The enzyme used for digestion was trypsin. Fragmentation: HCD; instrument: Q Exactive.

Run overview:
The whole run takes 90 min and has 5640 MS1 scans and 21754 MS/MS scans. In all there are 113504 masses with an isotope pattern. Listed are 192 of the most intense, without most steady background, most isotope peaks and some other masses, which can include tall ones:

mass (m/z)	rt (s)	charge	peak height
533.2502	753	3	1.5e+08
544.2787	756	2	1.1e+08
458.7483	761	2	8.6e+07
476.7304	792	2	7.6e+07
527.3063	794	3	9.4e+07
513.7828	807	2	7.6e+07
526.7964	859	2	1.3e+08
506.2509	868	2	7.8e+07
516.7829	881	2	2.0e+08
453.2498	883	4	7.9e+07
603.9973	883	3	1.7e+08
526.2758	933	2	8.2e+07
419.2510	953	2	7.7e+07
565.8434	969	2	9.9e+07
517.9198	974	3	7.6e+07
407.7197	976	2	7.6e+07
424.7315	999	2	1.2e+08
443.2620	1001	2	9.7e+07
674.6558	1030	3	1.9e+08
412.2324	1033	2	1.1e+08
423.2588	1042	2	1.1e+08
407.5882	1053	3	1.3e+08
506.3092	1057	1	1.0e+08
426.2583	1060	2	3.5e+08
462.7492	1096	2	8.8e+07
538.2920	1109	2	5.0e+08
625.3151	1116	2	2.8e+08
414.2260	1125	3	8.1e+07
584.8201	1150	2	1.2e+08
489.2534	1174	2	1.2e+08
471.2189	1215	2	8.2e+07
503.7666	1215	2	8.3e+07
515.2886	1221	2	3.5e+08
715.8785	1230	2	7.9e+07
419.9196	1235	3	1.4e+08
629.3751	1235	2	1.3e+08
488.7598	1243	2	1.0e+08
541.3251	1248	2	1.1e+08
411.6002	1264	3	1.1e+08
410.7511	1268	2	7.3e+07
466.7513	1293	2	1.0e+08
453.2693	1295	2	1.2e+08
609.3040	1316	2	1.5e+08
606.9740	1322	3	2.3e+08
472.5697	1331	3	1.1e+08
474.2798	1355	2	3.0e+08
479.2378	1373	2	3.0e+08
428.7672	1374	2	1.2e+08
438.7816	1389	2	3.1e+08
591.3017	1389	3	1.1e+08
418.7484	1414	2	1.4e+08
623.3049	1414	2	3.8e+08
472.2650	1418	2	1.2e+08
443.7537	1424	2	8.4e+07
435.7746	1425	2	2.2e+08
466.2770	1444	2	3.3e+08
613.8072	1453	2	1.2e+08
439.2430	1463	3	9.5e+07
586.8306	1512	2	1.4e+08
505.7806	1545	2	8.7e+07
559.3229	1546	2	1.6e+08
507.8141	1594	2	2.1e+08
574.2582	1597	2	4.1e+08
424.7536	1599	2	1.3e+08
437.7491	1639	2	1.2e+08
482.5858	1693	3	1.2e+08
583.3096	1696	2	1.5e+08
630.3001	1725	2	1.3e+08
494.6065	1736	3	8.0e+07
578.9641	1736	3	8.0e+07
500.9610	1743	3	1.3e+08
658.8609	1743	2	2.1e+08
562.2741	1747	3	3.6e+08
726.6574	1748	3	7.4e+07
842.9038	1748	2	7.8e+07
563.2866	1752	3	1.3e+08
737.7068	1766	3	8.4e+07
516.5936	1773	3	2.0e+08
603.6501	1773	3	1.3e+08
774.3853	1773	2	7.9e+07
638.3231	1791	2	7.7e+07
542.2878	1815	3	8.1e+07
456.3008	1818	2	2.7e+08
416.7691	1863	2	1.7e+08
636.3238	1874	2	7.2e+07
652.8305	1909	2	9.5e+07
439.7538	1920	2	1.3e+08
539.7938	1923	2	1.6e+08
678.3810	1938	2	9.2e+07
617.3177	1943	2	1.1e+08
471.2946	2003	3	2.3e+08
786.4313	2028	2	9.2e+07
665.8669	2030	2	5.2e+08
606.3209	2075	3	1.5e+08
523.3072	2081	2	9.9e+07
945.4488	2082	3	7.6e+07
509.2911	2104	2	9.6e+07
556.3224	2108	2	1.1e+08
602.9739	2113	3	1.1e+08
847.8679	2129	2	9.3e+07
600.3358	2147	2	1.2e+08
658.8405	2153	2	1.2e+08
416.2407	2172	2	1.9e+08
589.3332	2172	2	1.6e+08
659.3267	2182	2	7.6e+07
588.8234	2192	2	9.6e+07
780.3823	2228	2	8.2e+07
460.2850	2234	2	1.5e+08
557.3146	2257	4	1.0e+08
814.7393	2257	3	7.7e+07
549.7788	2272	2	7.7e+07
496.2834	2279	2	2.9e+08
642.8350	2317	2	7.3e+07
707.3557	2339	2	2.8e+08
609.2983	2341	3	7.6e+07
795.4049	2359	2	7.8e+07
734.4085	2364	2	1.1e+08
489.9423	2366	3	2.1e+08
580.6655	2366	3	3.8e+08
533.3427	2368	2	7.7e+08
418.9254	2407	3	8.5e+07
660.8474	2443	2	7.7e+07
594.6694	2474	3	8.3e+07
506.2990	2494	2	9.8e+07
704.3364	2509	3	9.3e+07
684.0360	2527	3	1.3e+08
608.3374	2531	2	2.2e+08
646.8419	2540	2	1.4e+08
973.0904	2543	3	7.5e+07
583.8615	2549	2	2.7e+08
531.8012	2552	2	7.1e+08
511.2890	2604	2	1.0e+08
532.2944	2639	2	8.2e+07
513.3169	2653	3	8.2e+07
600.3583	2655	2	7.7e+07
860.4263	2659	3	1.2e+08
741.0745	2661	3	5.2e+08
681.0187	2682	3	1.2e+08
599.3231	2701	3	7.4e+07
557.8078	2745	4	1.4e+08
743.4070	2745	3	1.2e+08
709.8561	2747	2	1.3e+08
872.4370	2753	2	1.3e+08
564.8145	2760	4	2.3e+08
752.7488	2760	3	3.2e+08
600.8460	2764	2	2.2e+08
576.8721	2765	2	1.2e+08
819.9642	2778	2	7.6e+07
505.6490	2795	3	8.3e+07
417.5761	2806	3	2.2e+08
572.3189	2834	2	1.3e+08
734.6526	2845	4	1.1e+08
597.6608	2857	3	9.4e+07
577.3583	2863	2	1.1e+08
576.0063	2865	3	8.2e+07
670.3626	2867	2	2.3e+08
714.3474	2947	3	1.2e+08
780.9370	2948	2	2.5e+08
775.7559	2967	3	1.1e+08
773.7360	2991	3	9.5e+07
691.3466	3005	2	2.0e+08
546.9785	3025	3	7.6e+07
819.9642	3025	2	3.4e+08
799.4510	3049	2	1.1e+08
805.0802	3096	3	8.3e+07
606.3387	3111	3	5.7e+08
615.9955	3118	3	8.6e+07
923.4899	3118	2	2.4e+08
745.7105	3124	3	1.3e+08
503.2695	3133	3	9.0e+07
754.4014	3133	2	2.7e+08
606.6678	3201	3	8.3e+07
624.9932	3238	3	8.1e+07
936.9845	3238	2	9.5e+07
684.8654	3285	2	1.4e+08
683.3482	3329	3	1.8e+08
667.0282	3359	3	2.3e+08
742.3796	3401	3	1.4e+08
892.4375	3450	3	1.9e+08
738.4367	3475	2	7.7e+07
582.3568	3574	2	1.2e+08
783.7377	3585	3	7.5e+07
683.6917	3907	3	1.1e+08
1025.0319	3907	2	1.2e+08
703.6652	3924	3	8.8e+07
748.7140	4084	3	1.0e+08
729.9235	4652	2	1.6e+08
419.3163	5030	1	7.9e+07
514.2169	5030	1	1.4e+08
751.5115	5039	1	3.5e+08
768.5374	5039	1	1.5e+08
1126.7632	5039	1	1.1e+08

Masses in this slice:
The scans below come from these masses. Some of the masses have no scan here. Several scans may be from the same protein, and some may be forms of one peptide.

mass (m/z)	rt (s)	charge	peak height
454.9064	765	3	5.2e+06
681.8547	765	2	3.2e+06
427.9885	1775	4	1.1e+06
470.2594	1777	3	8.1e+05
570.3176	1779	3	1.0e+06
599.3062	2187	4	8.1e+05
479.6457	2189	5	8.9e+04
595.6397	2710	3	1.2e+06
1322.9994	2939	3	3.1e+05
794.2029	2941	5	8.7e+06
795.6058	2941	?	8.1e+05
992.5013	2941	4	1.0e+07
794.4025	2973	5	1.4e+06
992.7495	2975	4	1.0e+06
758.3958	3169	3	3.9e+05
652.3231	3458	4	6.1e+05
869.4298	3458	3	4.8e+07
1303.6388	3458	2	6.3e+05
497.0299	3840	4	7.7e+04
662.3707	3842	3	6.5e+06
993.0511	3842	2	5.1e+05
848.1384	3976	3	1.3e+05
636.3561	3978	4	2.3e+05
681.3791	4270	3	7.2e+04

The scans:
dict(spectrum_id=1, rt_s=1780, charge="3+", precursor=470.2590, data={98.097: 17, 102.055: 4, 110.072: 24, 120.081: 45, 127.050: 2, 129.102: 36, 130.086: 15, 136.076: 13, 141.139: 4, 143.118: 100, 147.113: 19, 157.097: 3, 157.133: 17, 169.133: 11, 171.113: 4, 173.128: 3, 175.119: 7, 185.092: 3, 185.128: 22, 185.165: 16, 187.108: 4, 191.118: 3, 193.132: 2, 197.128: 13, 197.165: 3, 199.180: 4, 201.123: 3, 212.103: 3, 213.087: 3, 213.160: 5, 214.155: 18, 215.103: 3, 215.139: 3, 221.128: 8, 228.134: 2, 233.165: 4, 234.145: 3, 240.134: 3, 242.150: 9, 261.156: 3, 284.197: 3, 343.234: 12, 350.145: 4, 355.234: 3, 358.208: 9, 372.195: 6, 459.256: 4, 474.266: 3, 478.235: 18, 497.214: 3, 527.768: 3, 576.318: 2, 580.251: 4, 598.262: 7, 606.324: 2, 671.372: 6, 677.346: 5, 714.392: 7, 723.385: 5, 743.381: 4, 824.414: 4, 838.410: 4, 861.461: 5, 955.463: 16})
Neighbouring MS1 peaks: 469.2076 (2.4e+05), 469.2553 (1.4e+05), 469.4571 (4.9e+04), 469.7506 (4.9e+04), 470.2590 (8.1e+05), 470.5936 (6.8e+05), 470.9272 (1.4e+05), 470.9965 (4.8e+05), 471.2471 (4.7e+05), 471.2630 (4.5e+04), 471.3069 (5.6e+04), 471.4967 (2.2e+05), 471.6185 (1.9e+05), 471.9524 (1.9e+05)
Explained peaks:
mz,ion
110.072,immonium H
120.081,immonium F
129.102,y1-H2O
130.086,y1-NH3
143.118,a1
147.113,y1
157.133,internal AI-CO
169.133,internal VP-CO
171.113,b1
185.092,internal PD-CO
185.128,internal AI
185.165,internal IV-CO
197.128,internal VP
212.103,internal PN
213.087,internal PD
213.160,internal IV
214.155,a2
221.128,y4-H2O++
242.150,b2
261.156,y2
284.197,internal AIV
350.145,internal PDH
355.234,b3
358.208,y3
372.195,y6++
459.256,y4
478.235,y8++
497.214,internal PDHF
527.768,y9++
598.262,internal PDHFT
606.324,y5
743.381,y6
955.463,y8
Proposed peptide: (cam)-IAIVPDHFTPNK
Confidence: 45%
Other possibilities: (cam)-IALVPDHFTPNK (confidence 45%)
From: 3-isopropylmalate dehydratase large subunit (leuC, A3DHI4, Acetivibrio thermocellus)

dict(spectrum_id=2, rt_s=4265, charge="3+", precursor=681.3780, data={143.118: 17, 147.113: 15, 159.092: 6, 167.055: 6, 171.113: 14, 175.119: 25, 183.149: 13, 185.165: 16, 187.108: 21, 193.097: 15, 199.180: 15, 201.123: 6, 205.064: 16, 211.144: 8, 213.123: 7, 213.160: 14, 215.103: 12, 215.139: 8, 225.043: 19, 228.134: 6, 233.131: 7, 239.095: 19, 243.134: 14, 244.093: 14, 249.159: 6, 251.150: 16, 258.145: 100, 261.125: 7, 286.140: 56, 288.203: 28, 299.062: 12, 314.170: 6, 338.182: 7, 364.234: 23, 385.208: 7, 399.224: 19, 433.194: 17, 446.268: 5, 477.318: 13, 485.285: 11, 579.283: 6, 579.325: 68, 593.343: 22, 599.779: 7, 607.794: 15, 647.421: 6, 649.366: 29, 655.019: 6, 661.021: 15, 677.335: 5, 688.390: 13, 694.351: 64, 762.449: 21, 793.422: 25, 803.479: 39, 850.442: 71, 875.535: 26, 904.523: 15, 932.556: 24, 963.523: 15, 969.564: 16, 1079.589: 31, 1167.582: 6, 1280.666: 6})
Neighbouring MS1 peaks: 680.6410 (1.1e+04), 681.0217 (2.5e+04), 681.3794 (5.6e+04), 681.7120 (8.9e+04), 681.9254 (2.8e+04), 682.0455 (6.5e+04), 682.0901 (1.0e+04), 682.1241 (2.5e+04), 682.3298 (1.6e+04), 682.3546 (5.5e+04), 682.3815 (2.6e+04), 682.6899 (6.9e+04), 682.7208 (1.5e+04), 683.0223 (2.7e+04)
Explained peaks:
mz,ion
143.118,internal IG-CO
171.113,internal IG
175.119,y1
187.108,internal VD-CO
205.064,internal GM(ox)
215.103,internal VD
233.131,internal M(ox)I-CO
244.093,internal DGA
251.150,internal LH
258.145,a2
261.125,internal M(ox)I
286.140,b2
338.182,y2
364.234,internal ILH
385.208,internal IGVD
399.224,b3
477.318,internal IILH
579.325,y5
649.366,b5
694.351,y6
762.449,b6
793.422,y7
850.442,y8
875.535,b7
932.556,b8
963.523,y9
1079.589,b9
1167.582,y11
1280.666,y12
Proposed peptide: (cam)-DIILHIIGM(ox)IGVDGALYR
Confidence: 65%
Other possibilities: D(cam)IILHIIGM(ox)IGVDGALYR (confidence 10%)
From: 3-isopropylmalate dehydratase large subunit (leuC, A3DHI4, Acetivibrio thermocellus), if the peptide is right

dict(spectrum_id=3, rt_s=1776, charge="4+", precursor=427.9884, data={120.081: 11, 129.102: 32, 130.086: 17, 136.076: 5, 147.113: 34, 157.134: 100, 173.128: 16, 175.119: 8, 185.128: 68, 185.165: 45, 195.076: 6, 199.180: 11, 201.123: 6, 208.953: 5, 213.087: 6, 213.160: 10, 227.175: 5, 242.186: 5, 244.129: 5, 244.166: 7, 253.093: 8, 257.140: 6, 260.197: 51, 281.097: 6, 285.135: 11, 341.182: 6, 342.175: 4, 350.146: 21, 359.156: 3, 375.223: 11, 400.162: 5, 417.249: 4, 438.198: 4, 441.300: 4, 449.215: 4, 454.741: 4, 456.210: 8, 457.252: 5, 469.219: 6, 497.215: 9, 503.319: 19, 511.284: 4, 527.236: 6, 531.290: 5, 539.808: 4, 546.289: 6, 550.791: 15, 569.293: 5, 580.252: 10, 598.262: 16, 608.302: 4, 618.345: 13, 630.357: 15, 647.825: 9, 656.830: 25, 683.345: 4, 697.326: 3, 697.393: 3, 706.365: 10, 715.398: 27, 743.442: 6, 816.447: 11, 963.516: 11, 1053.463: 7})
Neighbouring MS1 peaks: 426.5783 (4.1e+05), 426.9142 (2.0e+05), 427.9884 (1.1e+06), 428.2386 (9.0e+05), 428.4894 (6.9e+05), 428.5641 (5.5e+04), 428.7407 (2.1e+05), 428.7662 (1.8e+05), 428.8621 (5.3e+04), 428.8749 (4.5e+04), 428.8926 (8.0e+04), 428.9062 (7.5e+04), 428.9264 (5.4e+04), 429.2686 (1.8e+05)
Explained peaks:
mz,ion
120.081,immonium F
129.102,y1-H2O
130.086,y1-NH3
147.113,y1
157.134,a2
185.128,b2
185.165,internal IV-CO
213.087,internal PD
213.160,internal IV
242.186,y2-H2O
244.129,internal N(deam)K
253.093,internal DH
257.140,internal HF-CO
260.197,y2
285.135,internal HF
341.182,internal PN(deam)K
350.146,internal PDH
359.156,internal N(deam)KD
375.223,y3
400.162,internal DHF
449.215,internal VPDH
456.210,internal PN(deam)KD
497.215,internal PDHF
503.319,y4
550.791,y9++
569.293,internal PN(deam)KDI
598.262,internal PDHFT
608.302,y10++
618.345,y5
647.825,y11-H2O++
656.830,y11++
697.393,y6-H2O
706.365,y12++
715.398,y6
816.447,y7
963.516,y8
Proposed peptide: IAIVPDHFTPN(deam)KDIK
Confidence: 50%
Other possibilities: IALVPDHFTPN(deam)KDIK (confidence 50%)
From: 3-isopropylmalate dehydratase large subunit (leuC, A3DHI4, Acetivibrio thermocellus)

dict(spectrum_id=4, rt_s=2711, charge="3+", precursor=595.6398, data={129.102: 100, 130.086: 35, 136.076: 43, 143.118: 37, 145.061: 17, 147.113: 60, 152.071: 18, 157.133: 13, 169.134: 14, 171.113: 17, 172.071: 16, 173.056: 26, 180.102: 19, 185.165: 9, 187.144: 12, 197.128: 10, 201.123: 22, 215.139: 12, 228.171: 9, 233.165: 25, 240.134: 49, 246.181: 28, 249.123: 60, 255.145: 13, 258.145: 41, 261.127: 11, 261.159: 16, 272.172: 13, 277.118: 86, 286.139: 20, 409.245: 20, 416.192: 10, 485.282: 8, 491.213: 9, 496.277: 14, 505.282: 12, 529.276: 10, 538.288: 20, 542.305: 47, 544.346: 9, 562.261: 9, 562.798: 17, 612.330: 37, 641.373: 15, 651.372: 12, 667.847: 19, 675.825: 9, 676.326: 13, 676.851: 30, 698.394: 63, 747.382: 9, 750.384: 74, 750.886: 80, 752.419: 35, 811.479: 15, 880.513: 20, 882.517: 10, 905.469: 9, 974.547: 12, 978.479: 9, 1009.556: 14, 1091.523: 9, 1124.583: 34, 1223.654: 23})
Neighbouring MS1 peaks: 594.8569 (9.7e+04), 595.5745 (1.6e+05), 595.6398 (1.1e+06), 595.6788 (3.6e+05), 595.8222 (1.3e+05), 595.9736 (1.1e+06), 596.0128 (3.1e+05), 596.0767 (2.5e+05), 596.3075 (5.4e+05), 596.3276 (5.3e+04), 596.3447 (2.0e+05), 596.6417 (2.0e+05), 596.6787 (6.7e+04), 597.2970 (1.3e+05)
Explained peaks:
mz,ion
129.102,y1-H2O
130.086,y1-NH3
136.076,immonium Y
143.118,internal GI-CO
145.061,a2
147.113,y1
171.113,internal GI
173.056,b2
187.144,internal TI-CO
197.128,internal TI-H2O
215.139,internal TI
228.171,y2-H2O
233.165,internal IF-CO
246.181,y2
249.123,internal FE-CO
258.145,a3
261.159,internal IF
277.118,internal FE
286.139,b3
409.245,y3
491.213,internal FEVD
496.277,y8-H2O++
505.282,y8++
538.288,y4
562.798,y9++
612.330,y10++
651.372,y5
667.847,y11-H2O++
676.851,y11++
750.384,y12++
750.886,y12++ isotope
752.419,y6
880.513,y7
1009.556,y8
1124.583,y9
1223.654,y10
Proposed peptide: N(deam)GIFEVDEKTIEYVK
Confidence: 95%
Other possibilities: none
From: 3-isopropylmalate dehydratase large subunit (leuC, A3DHI4, Acetivibrio thermocellus)

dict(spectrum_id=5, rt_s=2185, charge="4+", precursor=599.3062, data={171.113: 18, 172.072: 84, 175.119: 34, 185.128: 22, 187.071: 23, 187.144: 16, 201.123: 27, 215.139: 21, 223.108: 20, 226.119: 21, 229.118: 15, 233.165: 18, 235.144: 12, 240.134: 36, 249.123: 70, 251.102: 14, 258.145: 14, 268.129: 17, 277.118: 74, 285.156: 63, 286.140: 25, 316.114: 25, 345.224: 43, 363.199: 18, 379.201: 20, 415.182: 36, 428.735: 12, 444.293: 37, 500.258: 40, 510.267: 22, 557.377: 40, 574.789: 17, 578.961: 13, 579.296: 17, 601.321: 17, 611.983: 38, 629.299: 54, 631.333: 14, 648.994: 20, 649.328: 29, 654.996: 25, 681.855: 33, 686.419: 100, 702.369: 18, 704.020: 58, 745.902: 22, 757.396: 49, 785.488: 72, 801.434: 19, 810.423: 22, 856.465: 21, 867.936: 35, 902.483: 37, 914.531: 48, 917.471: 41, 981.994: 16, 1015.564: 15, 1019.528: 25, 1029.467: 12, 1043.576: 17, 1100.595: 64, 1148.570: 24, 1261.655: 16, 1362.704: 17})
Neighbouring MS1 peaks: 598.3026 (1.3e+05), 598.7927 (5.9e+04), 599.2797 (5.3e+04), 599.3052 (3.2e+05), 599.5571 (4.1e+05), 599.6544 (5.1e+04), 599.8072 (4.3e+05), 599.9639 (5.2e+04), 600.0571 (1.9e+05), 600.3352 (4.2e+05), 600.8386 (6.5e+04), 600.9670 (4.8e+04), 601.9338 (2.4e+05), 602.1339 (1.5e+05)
Explained peaks:
mz,ion
171.113,internal GI
172.072,b2
175.119,y1
187.144,internal TI-CO
201.123,internal EV-CO
215.139,internal TI
229.118,internal EV
240.134,internal EK-H2O
249.123,internal FE-CO
258.145,internal EK
268.129,b3-NH3
277.118,internal FE
285.156,b3
363.199,y3
379.201,y6++
428.735,y7++
500.258,y4
510.267,y8++
574.789,y9++
578.961,y14+++
579.296,y14+++ isotope
611.983,y15+++
629.299,y5
631.333,y10++
654.996,y16+++
681.855,y11++
704.020,y17+++
745.902,y12++
757.396,y6
810.423,y13++
856.465,y7
867.936,y14++
917.471,y15++
981.994,y16++
1019.528,y8
1148.570,y9
1261.655,y10
1362.704,y11
Proposed peptide: NGIFEVDEKTIEYVKEHSTR
Confidence: 99%
Other possibilities: none
From: 3-isopropylmalate dehydratase large subunit (leuC, A3DHI4, Acetivibrio thermocellus)

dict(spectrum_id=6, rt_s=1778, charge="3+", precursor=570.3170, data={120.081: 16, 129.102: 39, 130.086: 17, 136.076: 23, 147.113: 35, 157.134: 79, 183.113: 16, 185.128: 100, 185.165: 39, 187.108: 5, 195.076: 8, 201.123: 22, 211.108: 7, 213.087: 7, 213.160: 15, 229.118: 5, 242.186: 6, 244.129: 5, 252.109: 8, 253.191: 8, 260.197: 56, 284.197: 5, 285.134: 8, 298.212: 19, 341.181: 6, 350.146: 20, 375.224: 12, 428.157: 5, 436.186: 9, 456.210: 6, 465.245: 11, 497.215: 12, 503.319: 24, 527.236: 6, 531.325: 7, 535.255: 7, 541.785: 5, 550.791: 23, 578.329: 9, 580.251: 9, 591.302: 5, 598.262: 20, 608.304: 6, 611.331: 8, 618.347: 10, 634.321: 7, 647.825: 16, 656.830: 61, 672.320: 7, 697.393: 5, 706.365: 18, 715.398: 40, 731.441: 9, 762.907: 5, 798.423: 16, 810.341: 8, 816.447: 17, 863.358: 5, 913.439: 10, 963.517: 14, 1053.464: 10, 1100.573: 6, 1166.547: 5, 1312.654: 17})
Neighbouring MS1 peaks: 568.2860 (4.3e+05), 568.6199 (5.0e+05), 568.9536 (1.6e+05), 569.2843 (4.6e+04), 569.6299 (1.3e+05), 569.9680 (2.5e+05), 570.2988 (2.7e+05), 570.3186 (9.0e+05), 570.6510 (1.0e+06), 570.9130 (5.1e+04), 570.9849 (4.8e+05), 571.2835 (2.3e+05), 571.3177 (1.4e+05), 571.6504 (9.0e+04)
Explained peaks:
mz,ion
120.081,immonium F
129.102,y1-H2O
130.086,y1-NH3
147.113,y1
157.134,a2
185.128,b2
185.165,internal IV-CO
201.123,internal DI-CO
213.087,internal PD
213.160,internal IV
229.118,internal DI
242.186,y2-H2O
244.129,internal N(deam)K
260.197,y2
284.197,internal AIV
285.134,internal HF
298.212,b3
341.181,internal PN(deam)K
350.146,internal PDH
375.224,y3
456.210,internal PN(deam)KD
497.215,internal PDHF
503.319,y4
541.785,y9-H2O++
550.791,y9++
598.262,internal PDHFT
608.304,y10++
618.347,y5
647.825,y11-H2O++
656.830,y11++
697.393,y6-H2O
706.365,y12++
715.398,y6
762.907,y13++
798.423,y14++
816.447,y7
963.517,y8
1100.573,y9
1312.654,y11
Proposed peptide: IAIVPDHFTPN(deam)KDIK
Confidence: 50%
Other possibilities: IALVPDHFTPN(deam)KDIK (confidence 50%)
From: 3-isopropylmalate dehydratase large subunit (leuC, A3DHI4, Acetivibrio thermocellus)

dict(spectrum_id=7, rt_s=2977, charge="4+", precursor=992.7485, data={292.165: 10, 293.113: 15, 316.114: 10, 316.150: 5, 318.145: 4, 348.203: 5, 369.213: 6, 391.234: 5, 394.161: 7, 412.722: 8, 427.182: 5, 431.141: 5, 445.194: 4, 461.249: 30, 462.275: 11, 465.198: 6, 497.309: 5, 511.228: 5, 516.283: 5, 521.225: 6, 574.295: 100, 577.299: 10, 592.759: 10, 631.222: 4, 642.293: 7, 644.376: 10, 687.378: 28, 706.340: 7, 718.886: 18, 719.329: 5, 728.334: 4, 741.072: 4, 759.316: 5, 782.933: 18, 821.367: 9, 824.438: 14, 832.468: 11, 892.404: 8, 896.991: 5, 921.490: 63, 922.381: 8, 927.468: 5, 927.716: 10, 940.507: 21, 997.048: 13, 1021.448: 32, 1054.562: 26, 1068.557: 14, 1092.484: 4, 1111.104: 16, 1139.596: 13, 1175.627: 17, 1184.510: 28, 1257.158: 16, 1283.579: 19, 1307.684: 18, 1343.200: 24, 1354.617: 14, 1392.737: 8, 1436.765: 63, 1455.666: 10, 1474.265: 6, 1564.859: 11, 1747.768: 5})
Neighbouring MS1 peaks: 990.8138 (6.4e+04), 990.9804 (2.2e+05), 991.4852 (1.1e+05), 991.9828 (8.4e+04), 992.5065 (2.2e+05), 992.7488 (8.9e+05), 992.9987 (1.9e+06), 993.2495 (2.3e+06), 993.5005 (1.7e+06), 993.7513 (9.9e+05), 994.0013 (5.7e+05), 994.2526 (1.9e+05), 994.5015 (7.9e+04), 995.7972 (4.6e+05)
Explained peaks:
mz,ion
292.165,internal YK
293.113,internal EY
316.114,internal ADE
316.150,internal DLS
348.203,internal PHL
369.213,internal PTVA
391.234,b3
394.161,internal TYE
412.722,y7++
431.141,internal ADED
445.194,internal DLSQ(deam)
461.249,y8++
462.275,b4
465.198,internal ATYE
511.228,b9++
516.283,internal PTVAF
521.225,internal YEID
574.295,y5
577.299,b5
592.759,b10++
642.293,b11++
687.378,y6
706.340,b6
718.886,y13++
719.329,b13-H2O++
728.334,b13++
741.072,y20+++
782.933,y14++
821.367,b7
824.438,y7
832.468,y15++
892.404,b8
896.991,y16++
921.490,y8
940.507,y17++
997.048,y18++
1021.448,b9
1054.562,y19++
1068.557,y9
1111.104,y20++
1139.596,y10
1175.627,y21++
1184.510,b10
1257.158,y22++
1283.579,b11
1307.684,y23++
1343.200,y24++
1354.617,b12
1392.737,y25++
1436.765,y13
1455.666,b13
1474.265,y26++
1564.859,y14
1747.768,b15
Proposed peptide: VYKADEDAEYVATYEIDLSQ(deam)VKPTVAFPHLPSNTR
Confidence: 98%
Other possibilities: none
From: 3-isopropylmalate dehydratase large subunit (leuC, A3DHI4, Acetivibrio thermocellus)

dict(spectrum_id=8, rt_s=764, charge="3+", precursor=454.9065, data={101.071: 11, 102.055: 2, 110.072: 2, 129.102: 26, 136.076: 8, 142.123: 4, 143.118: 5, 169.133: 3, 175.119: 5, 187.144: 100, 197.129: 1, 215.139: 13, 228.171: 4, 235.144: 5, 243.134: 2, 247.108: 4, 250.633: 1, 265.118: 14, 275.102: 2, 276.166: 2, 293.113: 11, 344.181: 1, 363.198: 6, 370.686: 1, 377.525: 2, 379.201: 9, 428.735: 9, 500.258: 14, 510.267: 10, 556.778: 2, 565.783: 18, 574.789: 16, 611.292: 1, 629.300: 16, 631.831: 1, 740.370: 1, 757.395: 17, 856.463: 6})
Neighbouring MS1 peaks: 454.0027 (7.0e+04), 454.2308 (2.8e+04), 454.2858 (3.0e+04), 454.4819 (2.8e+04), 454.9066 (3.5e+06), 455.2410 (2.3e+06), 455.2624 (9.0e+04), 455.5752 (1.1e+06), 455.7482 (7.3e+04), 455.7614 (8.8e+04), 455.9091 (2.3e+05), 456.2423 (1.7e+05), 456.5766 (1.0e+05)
Against scan 5, this peptide measures about 1031.50 Da lighter. Shared peaks include that scan's y4, y5, y6, y6++, y7, y7++, y8++ and y9++.
Explained peaks:
mz,ion
102.055,immonium E
110.072,immonium H
136.076,immonium Y
175.119,y1
187.144,a2
197.129,b2-H2O
215.139,b2
228.171,internal VK
243.134,internal IE
250.633,y4++
265.118,internal EY-CO
275.102,internal EY-H2O
276.166,y2
293.113,internal EY
344.181,b3
363.198,y3
370.686,y6-NH3++
379.201,y6++
428.735,y7++
500.258,y4
510.267,y8++
565.783,y9-H2O++
574.789,y9++
611.292,y5-H2O
629.300,y5
740.370,y6-NH3
757.395,y6
856.463,y7
Proposed peptide: TIEYVKEHSTR
Confidence: 99%
Other possibilities: none
From: 3-isopropylmalate dehydratase large subunit (leuC, A3DHI4, Acetivibrio thermocellus)

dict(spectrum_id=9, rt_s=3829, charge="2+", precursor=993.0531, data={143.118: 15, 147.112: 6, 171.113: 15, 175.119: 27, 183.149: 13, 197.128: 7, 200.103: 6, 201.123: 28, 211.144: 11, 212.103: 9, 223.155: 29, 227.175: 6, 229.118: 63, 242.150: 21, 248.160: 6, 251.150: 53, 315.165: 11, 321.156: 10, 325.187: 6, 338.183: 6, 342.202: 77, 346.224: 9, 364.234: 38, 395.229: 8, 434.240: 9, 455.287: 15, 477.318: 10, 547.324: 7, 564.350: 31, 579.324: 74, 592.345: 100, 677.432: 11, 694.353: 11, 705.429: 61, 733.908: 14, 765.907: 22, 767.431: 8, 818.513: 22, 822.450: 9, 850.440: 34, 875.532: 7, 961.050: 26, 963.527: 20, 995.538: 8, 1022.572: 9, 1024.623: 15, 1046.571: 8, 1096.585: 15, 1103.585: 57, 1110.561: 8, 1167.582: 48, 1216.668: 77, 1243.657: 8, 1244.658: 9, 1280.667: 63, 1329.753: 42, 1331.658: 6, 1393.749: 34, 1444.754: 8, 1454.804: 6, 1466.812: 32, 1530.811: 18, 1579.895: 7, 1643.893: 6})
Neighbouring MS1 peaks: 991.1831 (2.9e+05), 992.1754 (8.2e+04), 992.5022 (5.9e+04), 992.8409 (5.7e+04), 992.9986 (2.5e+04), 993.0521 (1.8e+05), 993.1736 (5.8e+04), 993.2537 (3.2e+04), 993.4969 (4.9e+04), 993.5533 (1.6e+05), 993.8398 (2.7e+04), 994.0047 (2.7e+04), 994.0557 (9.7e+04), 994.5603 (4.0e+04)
Explained peaks:
mz,ion
143.118,internal IG-CO
171.113,internal IG
175.119,y1
201.123,a2
223.155,internal LH-CO
227.175,internal II
229.118,b2
242.150,internal GAL
251.150,internal LH
321.156,y2-NH3
338.183,y2
342.202,b3
364.234,internal ILH
434.240,y3-NH3
455.287,b4
477.318,internal IILH
564.350,a5
579.324,y5
592.345,b5
677.432,a6
694.353,y6
705.429,b6
733.908,y14-CH4SO++
765.907,y14++
818.513,b7
822.450,y15++
850.440,y8
875.532,b8
961.050,p-CH4SO++
963.527,y9
1022.572,b9
1103.585,y11-CH4SO
1110.561,y10
1167.582,y11
1216.668,y12-CH4SO
1280.667,y12
1329.753,y13-CH4SO
1393.749,y13
1466.812,y14-CH4SO
1530.811,y14
1579.895,y15-CH4SO
1643.893,y15
Proposed peptide: DIILHIIGM(ox)IGVDGALYR
Confidence: 99%
Other possibilities: none
From: 3-isopropylmalate dehydratase large subunit (leuC, A3DHI4, Acetivibrio thermocellus)

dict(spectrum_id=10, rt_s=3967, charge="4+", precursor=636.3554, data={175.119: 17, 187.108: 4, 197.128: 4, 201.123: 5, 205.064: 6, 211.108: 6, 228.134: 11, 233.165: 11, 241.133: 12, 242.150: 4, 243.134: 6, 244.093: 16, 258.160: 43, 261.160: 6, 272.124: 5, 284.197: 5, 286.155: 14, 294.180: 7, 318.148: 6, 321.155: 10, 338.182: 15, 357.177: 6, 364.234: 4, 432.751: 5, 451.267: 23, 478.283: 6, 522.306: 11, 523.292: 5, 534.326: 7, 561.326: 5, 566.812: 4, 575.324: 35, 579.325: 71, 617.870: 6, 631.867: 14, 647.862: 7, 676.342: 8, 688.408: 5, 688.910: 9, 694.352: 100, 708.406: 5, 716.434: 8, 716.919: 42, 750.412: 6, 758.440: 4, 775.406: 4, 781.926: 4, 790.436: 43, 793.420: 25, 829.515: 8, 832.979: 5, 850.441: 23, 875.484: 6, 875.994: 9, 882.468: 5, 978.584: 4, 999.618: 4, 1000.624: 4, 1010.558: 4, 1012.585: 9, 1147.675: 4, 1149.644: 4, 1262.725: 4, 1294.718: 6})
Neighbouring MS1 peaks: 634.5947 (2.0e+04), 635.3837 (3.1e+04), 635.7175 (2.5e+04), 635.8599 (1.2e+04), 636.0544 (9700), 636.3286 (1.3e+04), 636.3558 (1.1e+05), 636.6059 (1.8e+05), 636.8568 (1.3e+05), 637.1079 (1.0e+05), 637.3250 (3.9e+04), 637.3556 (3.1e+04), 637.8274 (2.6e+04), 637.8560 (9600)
Against scan 9, the neutral mass is about 557.30 Da heavier. The peaks in common include scan 9's y1, y2, y5, y6 and y8. Moved by the same mass: that scan's b4 to 1012.585 (b9 here), b5 to 1149.644 (b10 here), b6 to 1262.725 (b11 here).
Explained peaks:
mz,ion
175.119,y1
187.108,internal VS
205.064,internal GM(ox)
242.150,internal GAL
244.093,internal DGA
258.160,a2
272.124,internal GVD
284.197,internal IIG
286.155,b2
318.148,internal IGM(ox)
321.155,y2-NH3
338.182,y2
357.177,internal DGAL
364.234,internal ILH
451.267,y3
478.283,b13+++
522.306,y4
566.812,b10-NH3++
575.324,b10++
579.325,y5
631.867,b11++
676.342,y6-H2O
688.408,b12++
694.352,y6
708.406,b13-NH3++
716.919,b13++
775.406,y7-H2O
781.926,b14-NH3++
790.436,b14++
793.420,y7
850.441,y8
875.484,b16++
875.994,b16++ isotope
882.468,b8-NH3
1012.585,b9
1149.644,b10
1262.725,b11
Proposed peptide: WVSGKDIILHIIGM(ox)IGVDGALYR
Confidence: 99%
Other possibilities: none
From: 3-isopropylmalate dehydratase large subunit (leuC, A3DHI4, Acetivibrio thermocellus)

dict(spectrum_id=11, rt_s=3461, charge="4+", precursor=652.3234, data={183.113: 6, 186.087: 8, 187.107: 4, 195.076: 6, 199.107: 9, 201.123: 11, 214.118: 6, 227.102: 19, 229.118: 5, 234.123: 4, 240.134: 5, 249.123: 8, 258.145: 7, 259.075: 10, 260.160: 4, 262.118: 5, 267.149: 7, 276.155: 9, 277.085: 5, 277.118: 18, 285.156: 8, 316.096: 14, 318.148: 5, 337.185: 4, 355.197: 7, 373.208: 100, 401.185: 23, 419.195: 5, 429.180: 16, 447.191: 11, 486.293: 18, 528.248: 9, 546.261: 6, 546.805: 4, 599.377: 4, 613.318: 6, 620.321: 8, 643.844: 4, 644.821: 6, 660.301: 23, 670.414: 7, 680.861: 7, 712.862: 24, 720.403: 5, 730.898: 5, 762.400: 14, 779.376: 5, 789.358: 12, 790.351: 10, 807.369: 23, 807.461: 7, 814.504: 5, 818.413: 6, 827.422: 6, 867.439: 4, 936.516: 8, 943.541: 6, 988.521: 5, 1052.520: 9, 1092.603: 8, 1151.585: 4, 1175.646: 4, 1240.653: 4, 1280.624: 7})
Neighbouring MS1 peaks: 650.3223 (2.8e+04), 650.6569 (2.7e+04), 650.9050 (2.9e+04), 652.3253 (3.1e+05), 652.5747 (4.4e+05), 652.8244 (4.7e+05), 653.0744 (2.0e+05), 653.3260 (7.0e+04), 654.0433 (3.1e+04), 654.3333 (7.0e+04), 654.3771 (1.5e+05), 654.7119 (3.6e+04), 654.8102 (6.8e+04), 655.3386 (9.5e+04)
Explained peaks:
mz,ion
186.087,internal GQ
187.107,y3++
199.107,internal PE-CO
201.123,internal EV-CO
214.118,internal VN
227.102,internal PE
229.118,internal EV
234.123,internal NF-CO
249.123,internal FE-CO
258.145,y2-H2O
259.075,b2-H2O
262.118,internal NF
276.155,y2
277.085,b2
277.118,internal FE
285.156,internal VGQ
316.096,b3-H2O
318.148,internal M(ox)GI
355.197,y3-H2O
373.208,y3
419.195,a4
429.180,b4-H2O
447.191,b4
486.293,y4
528.248,b5-H2O
546.261,b5
546.805,y10++
599.377,y5
620.321,y11++
660.301,b6
670.414,y6
680.861,y13-CH4SO++
712.862,y13++
762.400,y14++
779.376,a7
789.358,b7-H2O
790.351,b7-NH3
807.369,b7
818.413,y15-NH3++
936.516,y8
1092.603,y10
1175.646,y11-CH4SO
Proposed peptide: EM(ox)GIVNFFEVGQM(ox)GVEHALLPEK
Confidence: 99%
Other possibilities: none
From: 3-isopropylmalate dehydratase large subunit (leuC, A3DHI4, Acetivibrio thermocellus)

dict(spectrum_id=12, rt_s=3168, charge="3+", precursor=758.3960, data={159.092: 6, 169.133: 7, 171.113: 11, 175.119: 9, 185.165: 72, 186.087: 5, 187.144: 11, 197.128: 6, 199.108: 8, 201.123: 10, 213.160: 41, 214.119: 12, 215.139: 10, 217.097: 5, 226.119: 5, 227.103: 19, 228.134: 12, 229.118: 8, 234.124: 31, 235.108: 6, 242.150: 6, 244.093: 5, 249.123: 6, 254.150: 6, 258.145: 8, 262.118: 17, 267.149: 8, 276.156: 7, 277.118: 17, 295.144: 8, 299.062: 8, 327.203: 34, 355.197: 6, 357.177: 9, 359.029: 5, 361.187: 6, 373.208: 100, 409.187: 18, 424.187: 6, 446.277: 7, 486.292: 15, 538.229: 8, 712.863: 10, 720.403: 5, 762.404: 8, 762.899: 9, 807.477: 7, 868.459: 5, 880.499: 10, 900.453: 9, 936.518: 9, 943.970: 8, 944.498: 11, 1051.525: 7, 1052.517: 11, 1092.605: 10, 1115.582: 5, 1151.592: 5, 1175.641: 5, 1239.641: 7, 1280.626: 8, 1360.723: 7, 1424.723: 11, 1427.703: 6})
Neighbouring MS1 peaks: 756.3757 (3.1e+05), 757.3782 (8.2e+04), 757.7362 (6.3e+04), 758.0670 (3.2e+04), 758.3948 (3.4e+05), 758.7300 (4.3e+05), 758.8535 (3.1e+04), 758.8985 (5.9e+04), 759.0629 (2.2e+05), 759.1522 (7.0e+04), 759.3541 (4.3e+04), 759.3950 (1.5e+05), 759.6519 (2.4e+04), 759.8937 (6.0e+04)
Relative to scan 11, this peptide measures about 333.10 Da lighter. Shared peaks include scan 11's y2, y3, y4, y8, y10, y13++ and y14++. Shifted by that mass: scan 11's b5 to 213.160 (b2 here), b6 to 327.203 (b3 here).
Explained peaks:
mz,ion
185.165,a2
186.087,internal GQ
199.108,internal PE-CO
201.123,internal EV-CO
213.160,b2
214.119,internal VN
227.103,internal PE
229.118,internal EV
234.124,internal NF-CO
249.123,internal FE-CO
258.145,y2-H2O
262.118,internal NF
267.149,internal FF-CO
276.156,y2
277.118,internal FE
295.144,internal FF
327.203,b3
355.197,y3-H2O
361.187,internal VNF
373.208,y3
409.187,internal NFF
424.187,internal FFE
486.292,y4
538.229,internal NFFE
712.863,y13++
762.404,y14++
762.899,y14++ isotope
807.477,y7
868.459,y16-CH4SO++
900.453,y16++
936.518,y8
1092.605,y10
1175.641,y11-CH4SO
1239.641,y11
1360.723,y13-CH4SO
1424.723,y13
Proposed peptide: IVNFFEVGQM(ox)GVEHALLPEK
Confidence: 99%
Other possibilities: none
From: 3-isopropylmalate dehydratase large subunit (leuC, A3DHI4, Acetivibrio thermocellus)

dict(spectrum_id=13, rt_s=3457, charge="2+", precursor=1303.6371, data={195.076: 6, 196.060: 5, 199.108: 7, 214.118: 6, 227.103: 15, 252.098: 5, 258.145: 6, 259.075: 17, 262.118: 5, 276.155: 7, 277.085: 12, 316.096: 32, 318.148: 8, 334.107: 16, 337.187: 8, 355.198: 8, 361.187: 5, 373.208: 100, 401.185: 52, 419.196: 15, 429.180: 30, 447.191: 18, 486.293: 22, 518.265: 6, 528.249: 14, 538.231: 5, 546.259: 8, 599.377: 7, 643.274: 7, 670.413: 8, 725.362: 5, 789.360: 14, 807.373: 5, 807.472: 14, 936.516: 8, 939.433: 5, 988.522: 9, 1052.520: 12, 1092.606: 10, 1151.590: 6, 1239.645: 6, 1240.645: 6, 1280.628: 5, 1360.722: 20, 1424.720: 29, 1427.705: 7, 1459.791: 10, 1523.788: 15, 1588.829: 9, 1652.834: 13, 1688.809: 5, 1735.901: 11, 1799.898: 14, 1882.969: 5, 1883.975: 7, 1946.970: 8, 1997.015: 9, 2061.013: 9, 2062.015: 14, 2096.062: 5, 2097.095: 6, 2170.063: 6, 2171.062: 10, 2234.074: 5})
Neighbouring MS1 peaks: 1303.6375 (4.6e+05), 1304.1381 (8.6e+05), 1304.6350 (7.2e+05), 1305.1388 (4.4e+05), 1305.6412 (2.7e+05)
The same neutral mass as scan 11, in a different charge state and at about the same time. Shared peaks include that scan's b7, y2, y3, y4, y5, y6, y8 and y10.
Explained peaks:
mz,ion
199.108,internal PE-CO
214.118,internal VN
227.103,internal PE
258.145,y2-H2O
259.075,b2-H2O
262.118,internal NF
276.155,y2
277.085,b2
316.096,b3-H2O
318.148,internal M(ox)GI
334.107,b3
355.198,y3-H2O
361.187,internal VNF
373.208,y3
419.196,a4
429.180,b4-H2O
447.191,b4
486.293,y4
518.265,a5
528.249,b5-H2O
538.231,internal NFFE
546.259,b5
599.377,y5
643.274,b6-NH3
670.413,y6
789.360,b7-H2O
807.373,b7
807.472,y7
936.516,y8
1092.606,y10
1239.645,y11
1240.645,y11 isotope
1360.722,y13-CH4SO
1424.720,y13
1459.791,y14-CH4SO
1523.788,y14
1588.829,y15-CH4SO
1652.834,y15
1735.901,y16-CH4SO
1799.898,y16
1882.969,y17-CH4SO
1883.975,y17-CH4SO isotope
1946.970,y17
1997.015,y18-CH4SO
2061.013,y18
2062.015,y18 isotope
2170.063,b20-CH4SO
2171.062,b20-CH4SO isotope
2234.074,b20
Proposed peptide: EM(ox)GIVNFFEVGQM(ox)GVEHALLPEK
Confidence: 99%
Other possibilities: none
From: 3-isopropylmalate dehydratase large subunit (leuC, A3DHI4, Acetivibrio thermocellus)

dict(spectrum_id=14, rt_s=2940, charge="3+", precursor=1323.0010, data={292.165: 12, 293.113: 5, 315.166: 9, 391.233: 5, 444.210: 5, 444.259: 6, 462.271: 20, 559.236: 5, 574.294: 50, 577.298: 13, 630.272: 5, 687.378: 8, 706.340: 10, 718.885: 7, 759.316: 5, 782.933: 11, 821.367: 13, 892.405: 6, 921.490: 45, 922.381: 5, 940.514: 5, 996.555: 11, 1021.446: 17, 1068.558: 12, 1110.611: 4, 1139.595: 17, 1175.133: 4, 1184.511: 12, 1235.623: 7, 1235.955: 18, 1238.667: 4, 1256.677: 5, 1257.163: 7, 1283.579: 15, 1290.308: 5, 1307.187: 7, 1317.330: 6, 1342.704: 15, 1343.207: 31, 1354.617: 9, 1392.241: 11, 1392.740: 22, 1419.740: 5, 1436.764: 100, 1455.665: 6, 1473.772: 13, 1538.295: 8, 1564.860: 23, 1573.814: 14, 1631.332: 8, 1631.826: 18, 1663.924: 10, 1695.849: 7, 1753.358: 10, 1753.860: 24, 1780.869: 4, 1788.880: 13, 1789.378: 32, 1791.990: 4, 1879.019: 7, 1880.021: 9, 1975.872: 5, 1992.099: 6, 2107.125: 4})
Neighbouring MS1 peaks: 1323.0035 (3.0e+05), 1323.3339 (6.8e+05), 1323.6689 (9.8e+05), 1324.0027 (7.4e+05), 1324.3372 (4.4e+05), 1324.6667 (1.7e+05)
Compared with scan 7, the neutral mass is about 0.98 Da lighter. The peaks in common include scan 7's y6, y8, y9, y10, y13, y13++, y14 and y14++. Moved by the same mass, divided by the ion's charge: scan 7's y18++ to 996.555, y20++ to 1110.611, y21++ to 1175.133, y23++ to 1307.187, y24++ to 1342.704.
Explained peaks:
mz,ion
292.165,internal YK
293.113,internal EY
315.166,internal KAD
391.233,b3
444.210,internal KADE
444.259,b4-H2O
462.271,b4
574.294,y5
577.298,b5
687.378,y6
706.340,b6
718.885,y13++
782.933,y14++
821.367,b7
892.405,b8
921.490,y8
996.555,y18++
1021.446,b9
1068.558,y9
1110.611,y20++
1139.595,y10
1175.133,y21++
1184.511,b10
1235.623,y33+++
1235.955,y33+++ isotope
1238.667,y11
1283.579,b11
1307.187,y23++
1317.330,p-NH3+++
1342.704,y24++
1343.207,y24++ isotope
1354.617,b12
1392.241,y25++
1392.740,y25++ isotope
1419.740,y13-NH3
1436.764,y13
1455.665,b13
1473.772,y26++
1538.295,y27++
1564.860,y14
1573.814,y28++
1631.332,y29++
1631.826,y29++ isotope
1663.924,y15
1695.849,y30++
1753.358,y31++
1753.860,y31++ isotope
1780.869,b32-NH3++
1788.880,y32++
1789.378,b32++
1791.990,y16
1879.019,y17
1880.021,y17 isotope
1975.872,b17
1992.099,y18
2107.125,y19
Proposed peptide: VYKADEDAEYVATYEIDLSQVKPTVAFPHLPSNTR
Confidence: 99%
Other possibilities: none
From: 3-isopropylmalate dehydratase large subunit (leuC, A3DHI4, Acetivibrio thermocellus)

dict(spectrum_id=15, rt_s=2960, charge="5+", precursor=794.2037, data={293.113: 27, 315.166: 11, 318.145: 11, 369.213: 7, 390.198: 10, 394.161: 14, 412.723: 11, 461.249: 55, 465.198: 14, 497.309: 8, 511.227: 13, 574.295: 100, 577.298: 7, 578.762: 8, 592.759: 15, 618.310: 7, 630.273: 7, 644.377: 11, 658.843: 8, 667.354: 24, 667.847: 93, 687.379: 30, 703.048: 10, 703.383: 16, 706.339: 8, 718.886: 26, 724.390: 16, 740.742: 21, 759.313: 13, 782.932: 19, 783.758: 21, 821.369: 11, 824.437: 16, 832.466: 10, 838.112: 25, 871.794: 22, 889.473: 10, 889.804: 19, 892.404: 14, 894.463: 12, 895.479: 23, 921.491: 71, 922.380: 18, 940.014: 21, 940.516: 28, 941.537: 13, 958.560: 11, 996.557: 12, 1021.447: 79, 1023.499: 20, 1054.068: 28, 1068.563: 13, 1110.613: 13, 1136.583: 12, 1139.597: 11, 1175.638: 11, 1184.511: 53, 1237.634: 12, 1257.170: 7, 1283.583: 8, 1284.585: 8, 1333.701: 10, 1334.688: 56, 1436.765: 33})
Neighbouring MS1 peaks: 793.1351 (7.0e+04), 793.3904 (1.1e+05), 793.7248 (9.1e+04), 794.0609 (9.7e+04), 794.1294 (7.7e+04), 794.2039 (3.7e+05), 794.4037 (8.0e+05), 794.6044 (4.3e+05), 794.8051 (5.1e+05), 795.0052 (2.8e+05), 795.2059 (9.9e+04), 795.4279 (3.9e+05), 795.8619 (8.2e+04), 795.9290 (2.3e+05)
Same neutral mass as scan 14, at another charge and at about the same time. Shared peaks include scan 14's y8, y9, y10, y13, y13++, y14++, y18++ and y20++.
Explained peaks:
mz,ion
293.113,internal EY
315.166,internal KAD
369.213,internal PTVA
394.161,internal TYE
412.723,y7++
461.249,y8++
465.198,internal ATYE
511.227,b9++
574.295,y5
577.298,b5
592.759,b10++
687.379,y6
703.048,y19+++
703.383,y19+++ isotope
706.339,b6
718.886,y13++
740.742,y20+++
782.932,y14++
783.758,y21+++
821.369,b7
824.437,y7
832.466,y15++
838.112,y22+++
871.794,y23+++
892.404,b8
895.479,y24+++
921.491,y8
940.014,y17++
940.516,y17++ isotope
996.557,y18++
1021.447,b9
1054.068,y19++
1068.563,y9
1110.613,y20++
1139.597,y10
1184.511,b10
1283.583,b11
1284.585,b11 isotope
1333.701,y24-H2O++
1436.765,y13
Proposed peptide: VYKADEDAEYVATYEIDLSQVKPTVAFPHLPSNTR
Confidence: 99%
Other possibilities: none
From: 3-isopropylmalate dehydratase large subunit (leuC, A3DHI4, Acetivibrio thermocellus)

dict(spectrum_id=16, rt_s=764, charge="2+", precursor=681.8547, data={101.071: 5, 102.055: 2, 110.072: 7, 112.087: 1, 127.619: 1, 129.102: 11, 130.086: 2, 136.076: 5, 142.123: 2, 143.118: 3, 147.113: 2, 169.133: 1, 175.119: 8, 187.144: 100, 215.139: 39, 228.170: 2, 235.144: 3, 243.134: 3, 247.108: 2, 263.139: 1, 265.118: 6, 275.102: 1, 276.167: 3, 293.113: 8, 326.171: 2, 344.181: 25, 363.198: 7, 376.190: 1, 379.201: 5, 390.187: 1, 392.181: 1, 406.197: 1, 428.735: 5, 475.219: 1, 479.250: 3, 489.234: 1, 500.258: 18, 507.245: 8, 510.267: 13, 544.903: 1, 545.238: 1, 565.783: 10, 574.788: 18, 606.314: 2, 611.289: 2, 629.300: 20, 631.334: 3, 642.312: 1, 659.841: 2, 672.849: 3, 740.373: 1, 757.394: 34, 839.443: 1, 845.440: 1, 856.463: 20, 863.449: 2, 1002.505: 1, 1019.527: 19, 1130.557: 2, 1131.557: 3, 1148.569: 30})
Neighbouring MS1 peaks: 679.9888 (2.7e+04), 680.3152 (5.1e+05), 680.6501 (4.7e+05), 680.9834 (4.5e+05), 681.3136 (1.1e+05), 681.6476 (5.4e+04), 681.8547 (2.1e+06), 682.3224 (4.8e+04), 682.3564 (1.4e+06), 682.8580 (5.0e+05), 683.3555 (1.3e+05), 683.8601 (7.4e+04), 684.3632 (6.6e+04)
Same neutral mass as scan 8, at another charge and at about the same time. The peaks in common include that scan's y4, y5, y6, y6++, y7, y7++, y8++ and y9++.
Explained peaks:
mz,ion
102.055,immonium E
110.072,immonium H
112.087,immonium R-NH3
136.076,immonium Y
175.119,y1
187.144,a2
215.139,b2
228.170,internal VK
235.144,internal YV-CO
243.134,internal IE
263.139,internal YV
265.118,internal EY-CO
275.102,internal EY-H2O
276.167,y2
293.113,internal EY
326.171,b3-H2O
344.181,b3
363.198,y3
379.201,y6++
392.181,internal EYV
406.197,internal IEY
428.735,y7++
479.250,a4
489.234,b4-H2O
500.258,y4
507.245,b4
510.267,y8++
565.783,y9-H2O++
574.788,y9++
606.314,b5
611.289,y5-H2O
629.300,y5
631.334,y10++
672.849,p-H2O++
740.373,y6-NH3
757.394,y6
839.443,y7-NH3
845.440,b7-H2O
856.463,y7
863.449,b7
1002.505,y8-NH3
1019.527,y8
1130.557,y9-H2O
1131.557,y9-H2O isotope
1148.569,y9
Proposed peptide: TIEYVKEHSTR
Confidence: 99%
Other possibilities: none
From: 3-isopropylmalate dehydratase large subunit (leuC, A3DHI4, Acetivibrio thermocellus)

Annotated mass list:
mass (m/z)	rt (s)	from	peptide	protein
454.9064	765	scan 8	TIEYVKEHSTR	leuC
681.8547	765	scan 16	TIEYVKEHSTR	leuC
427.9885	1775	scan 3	IAIVPDHFTPN(deam)KDIK (I or L uncertain)	leuC
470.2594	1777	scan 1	(cam)-IAIVPDHFTPNK (I or L uncertain)	leuC
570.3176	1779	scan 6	IAIVPDHFTPN(deam)KDIK (I or L uncertain)	leuC
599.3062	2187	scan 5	NGIFEVDEKTIEYVKEHSTR	leuC
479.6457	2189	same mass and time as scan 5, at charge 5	NGIFEVDEKTIEYVKEHSTR	leuC
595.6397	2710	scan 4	N(deam)GIFEVDEKTIEYVK	leuC
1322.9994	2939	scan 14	VYKADEDAEYVATYEIDLSQVKPTVAFPHLPSNTR	leuC
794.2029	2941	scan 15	VYKADEDAEYVATYEIDLSQVKPTVAFPHLPSNTR	leuC
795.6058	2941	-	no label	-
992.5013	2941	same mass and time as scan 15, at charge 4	VYKADEDAEYVATYEIDLSQVKPTVAFPHLPSNTR	leuC
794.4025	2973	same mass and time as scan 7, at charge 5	VYKADEDAEYVATYEIDLSQ(deam)VKPTVAFPHLPSNTR	leuC
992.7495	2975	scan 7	VYKADEDAEYVATYEIDLSQ(deam)VKPTVAFPHLPSNTR	leuC
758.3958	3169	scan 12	IVNFFEVGQM(ox)GVEHALLPEK	leuC
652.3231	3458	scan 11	EM(ox)GIVNFFEVGQM(ox)GVEHALLPEK	leuC
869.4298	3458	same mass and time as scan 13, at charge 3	EM(ox)GIVNFFEVGQM(ox)GVEHALLPEK	leuC
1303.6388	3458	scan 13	EM(ox)GIVNFFEVGQM(ox)GVEHALLPEK	leuC
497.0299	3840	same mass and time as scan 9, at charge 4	DIILHIIGM(ox)IGVDGALYR	leuC
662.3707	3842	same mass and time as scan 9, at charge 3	DIILHIIGM(ox)IGVDGALYR	leuC
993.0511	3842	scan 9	DIILHIIGM(ox)IGVDGALYR	leuC
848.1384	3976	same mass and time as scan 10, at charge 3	WVSGKDIILHIIGM(ox)IGVDGALYR	leuC
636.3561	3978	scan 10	WVSGKDIILHIIGM(ox)IGVDGALYR	leuC
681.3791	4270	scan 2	(cam)-DIILHIIGM(ox)IGVDGALYR (uncertain)	leuC, if the peptide is right

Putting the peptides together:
- Scans 1, 3, 4, 5, 6, 7, 8, 9, 10, 11, 12, 13, 14, 15 and 16: 10 peptides of 3-isopropylmalate dehydratase large subunit (leuC, A3DHI4, Acetivibrio thermocellus). These scans cover residues 60-74, 88-110, 172-194, 225-244 and 248-282 of its 419 residues. Scan 2 may belong here too.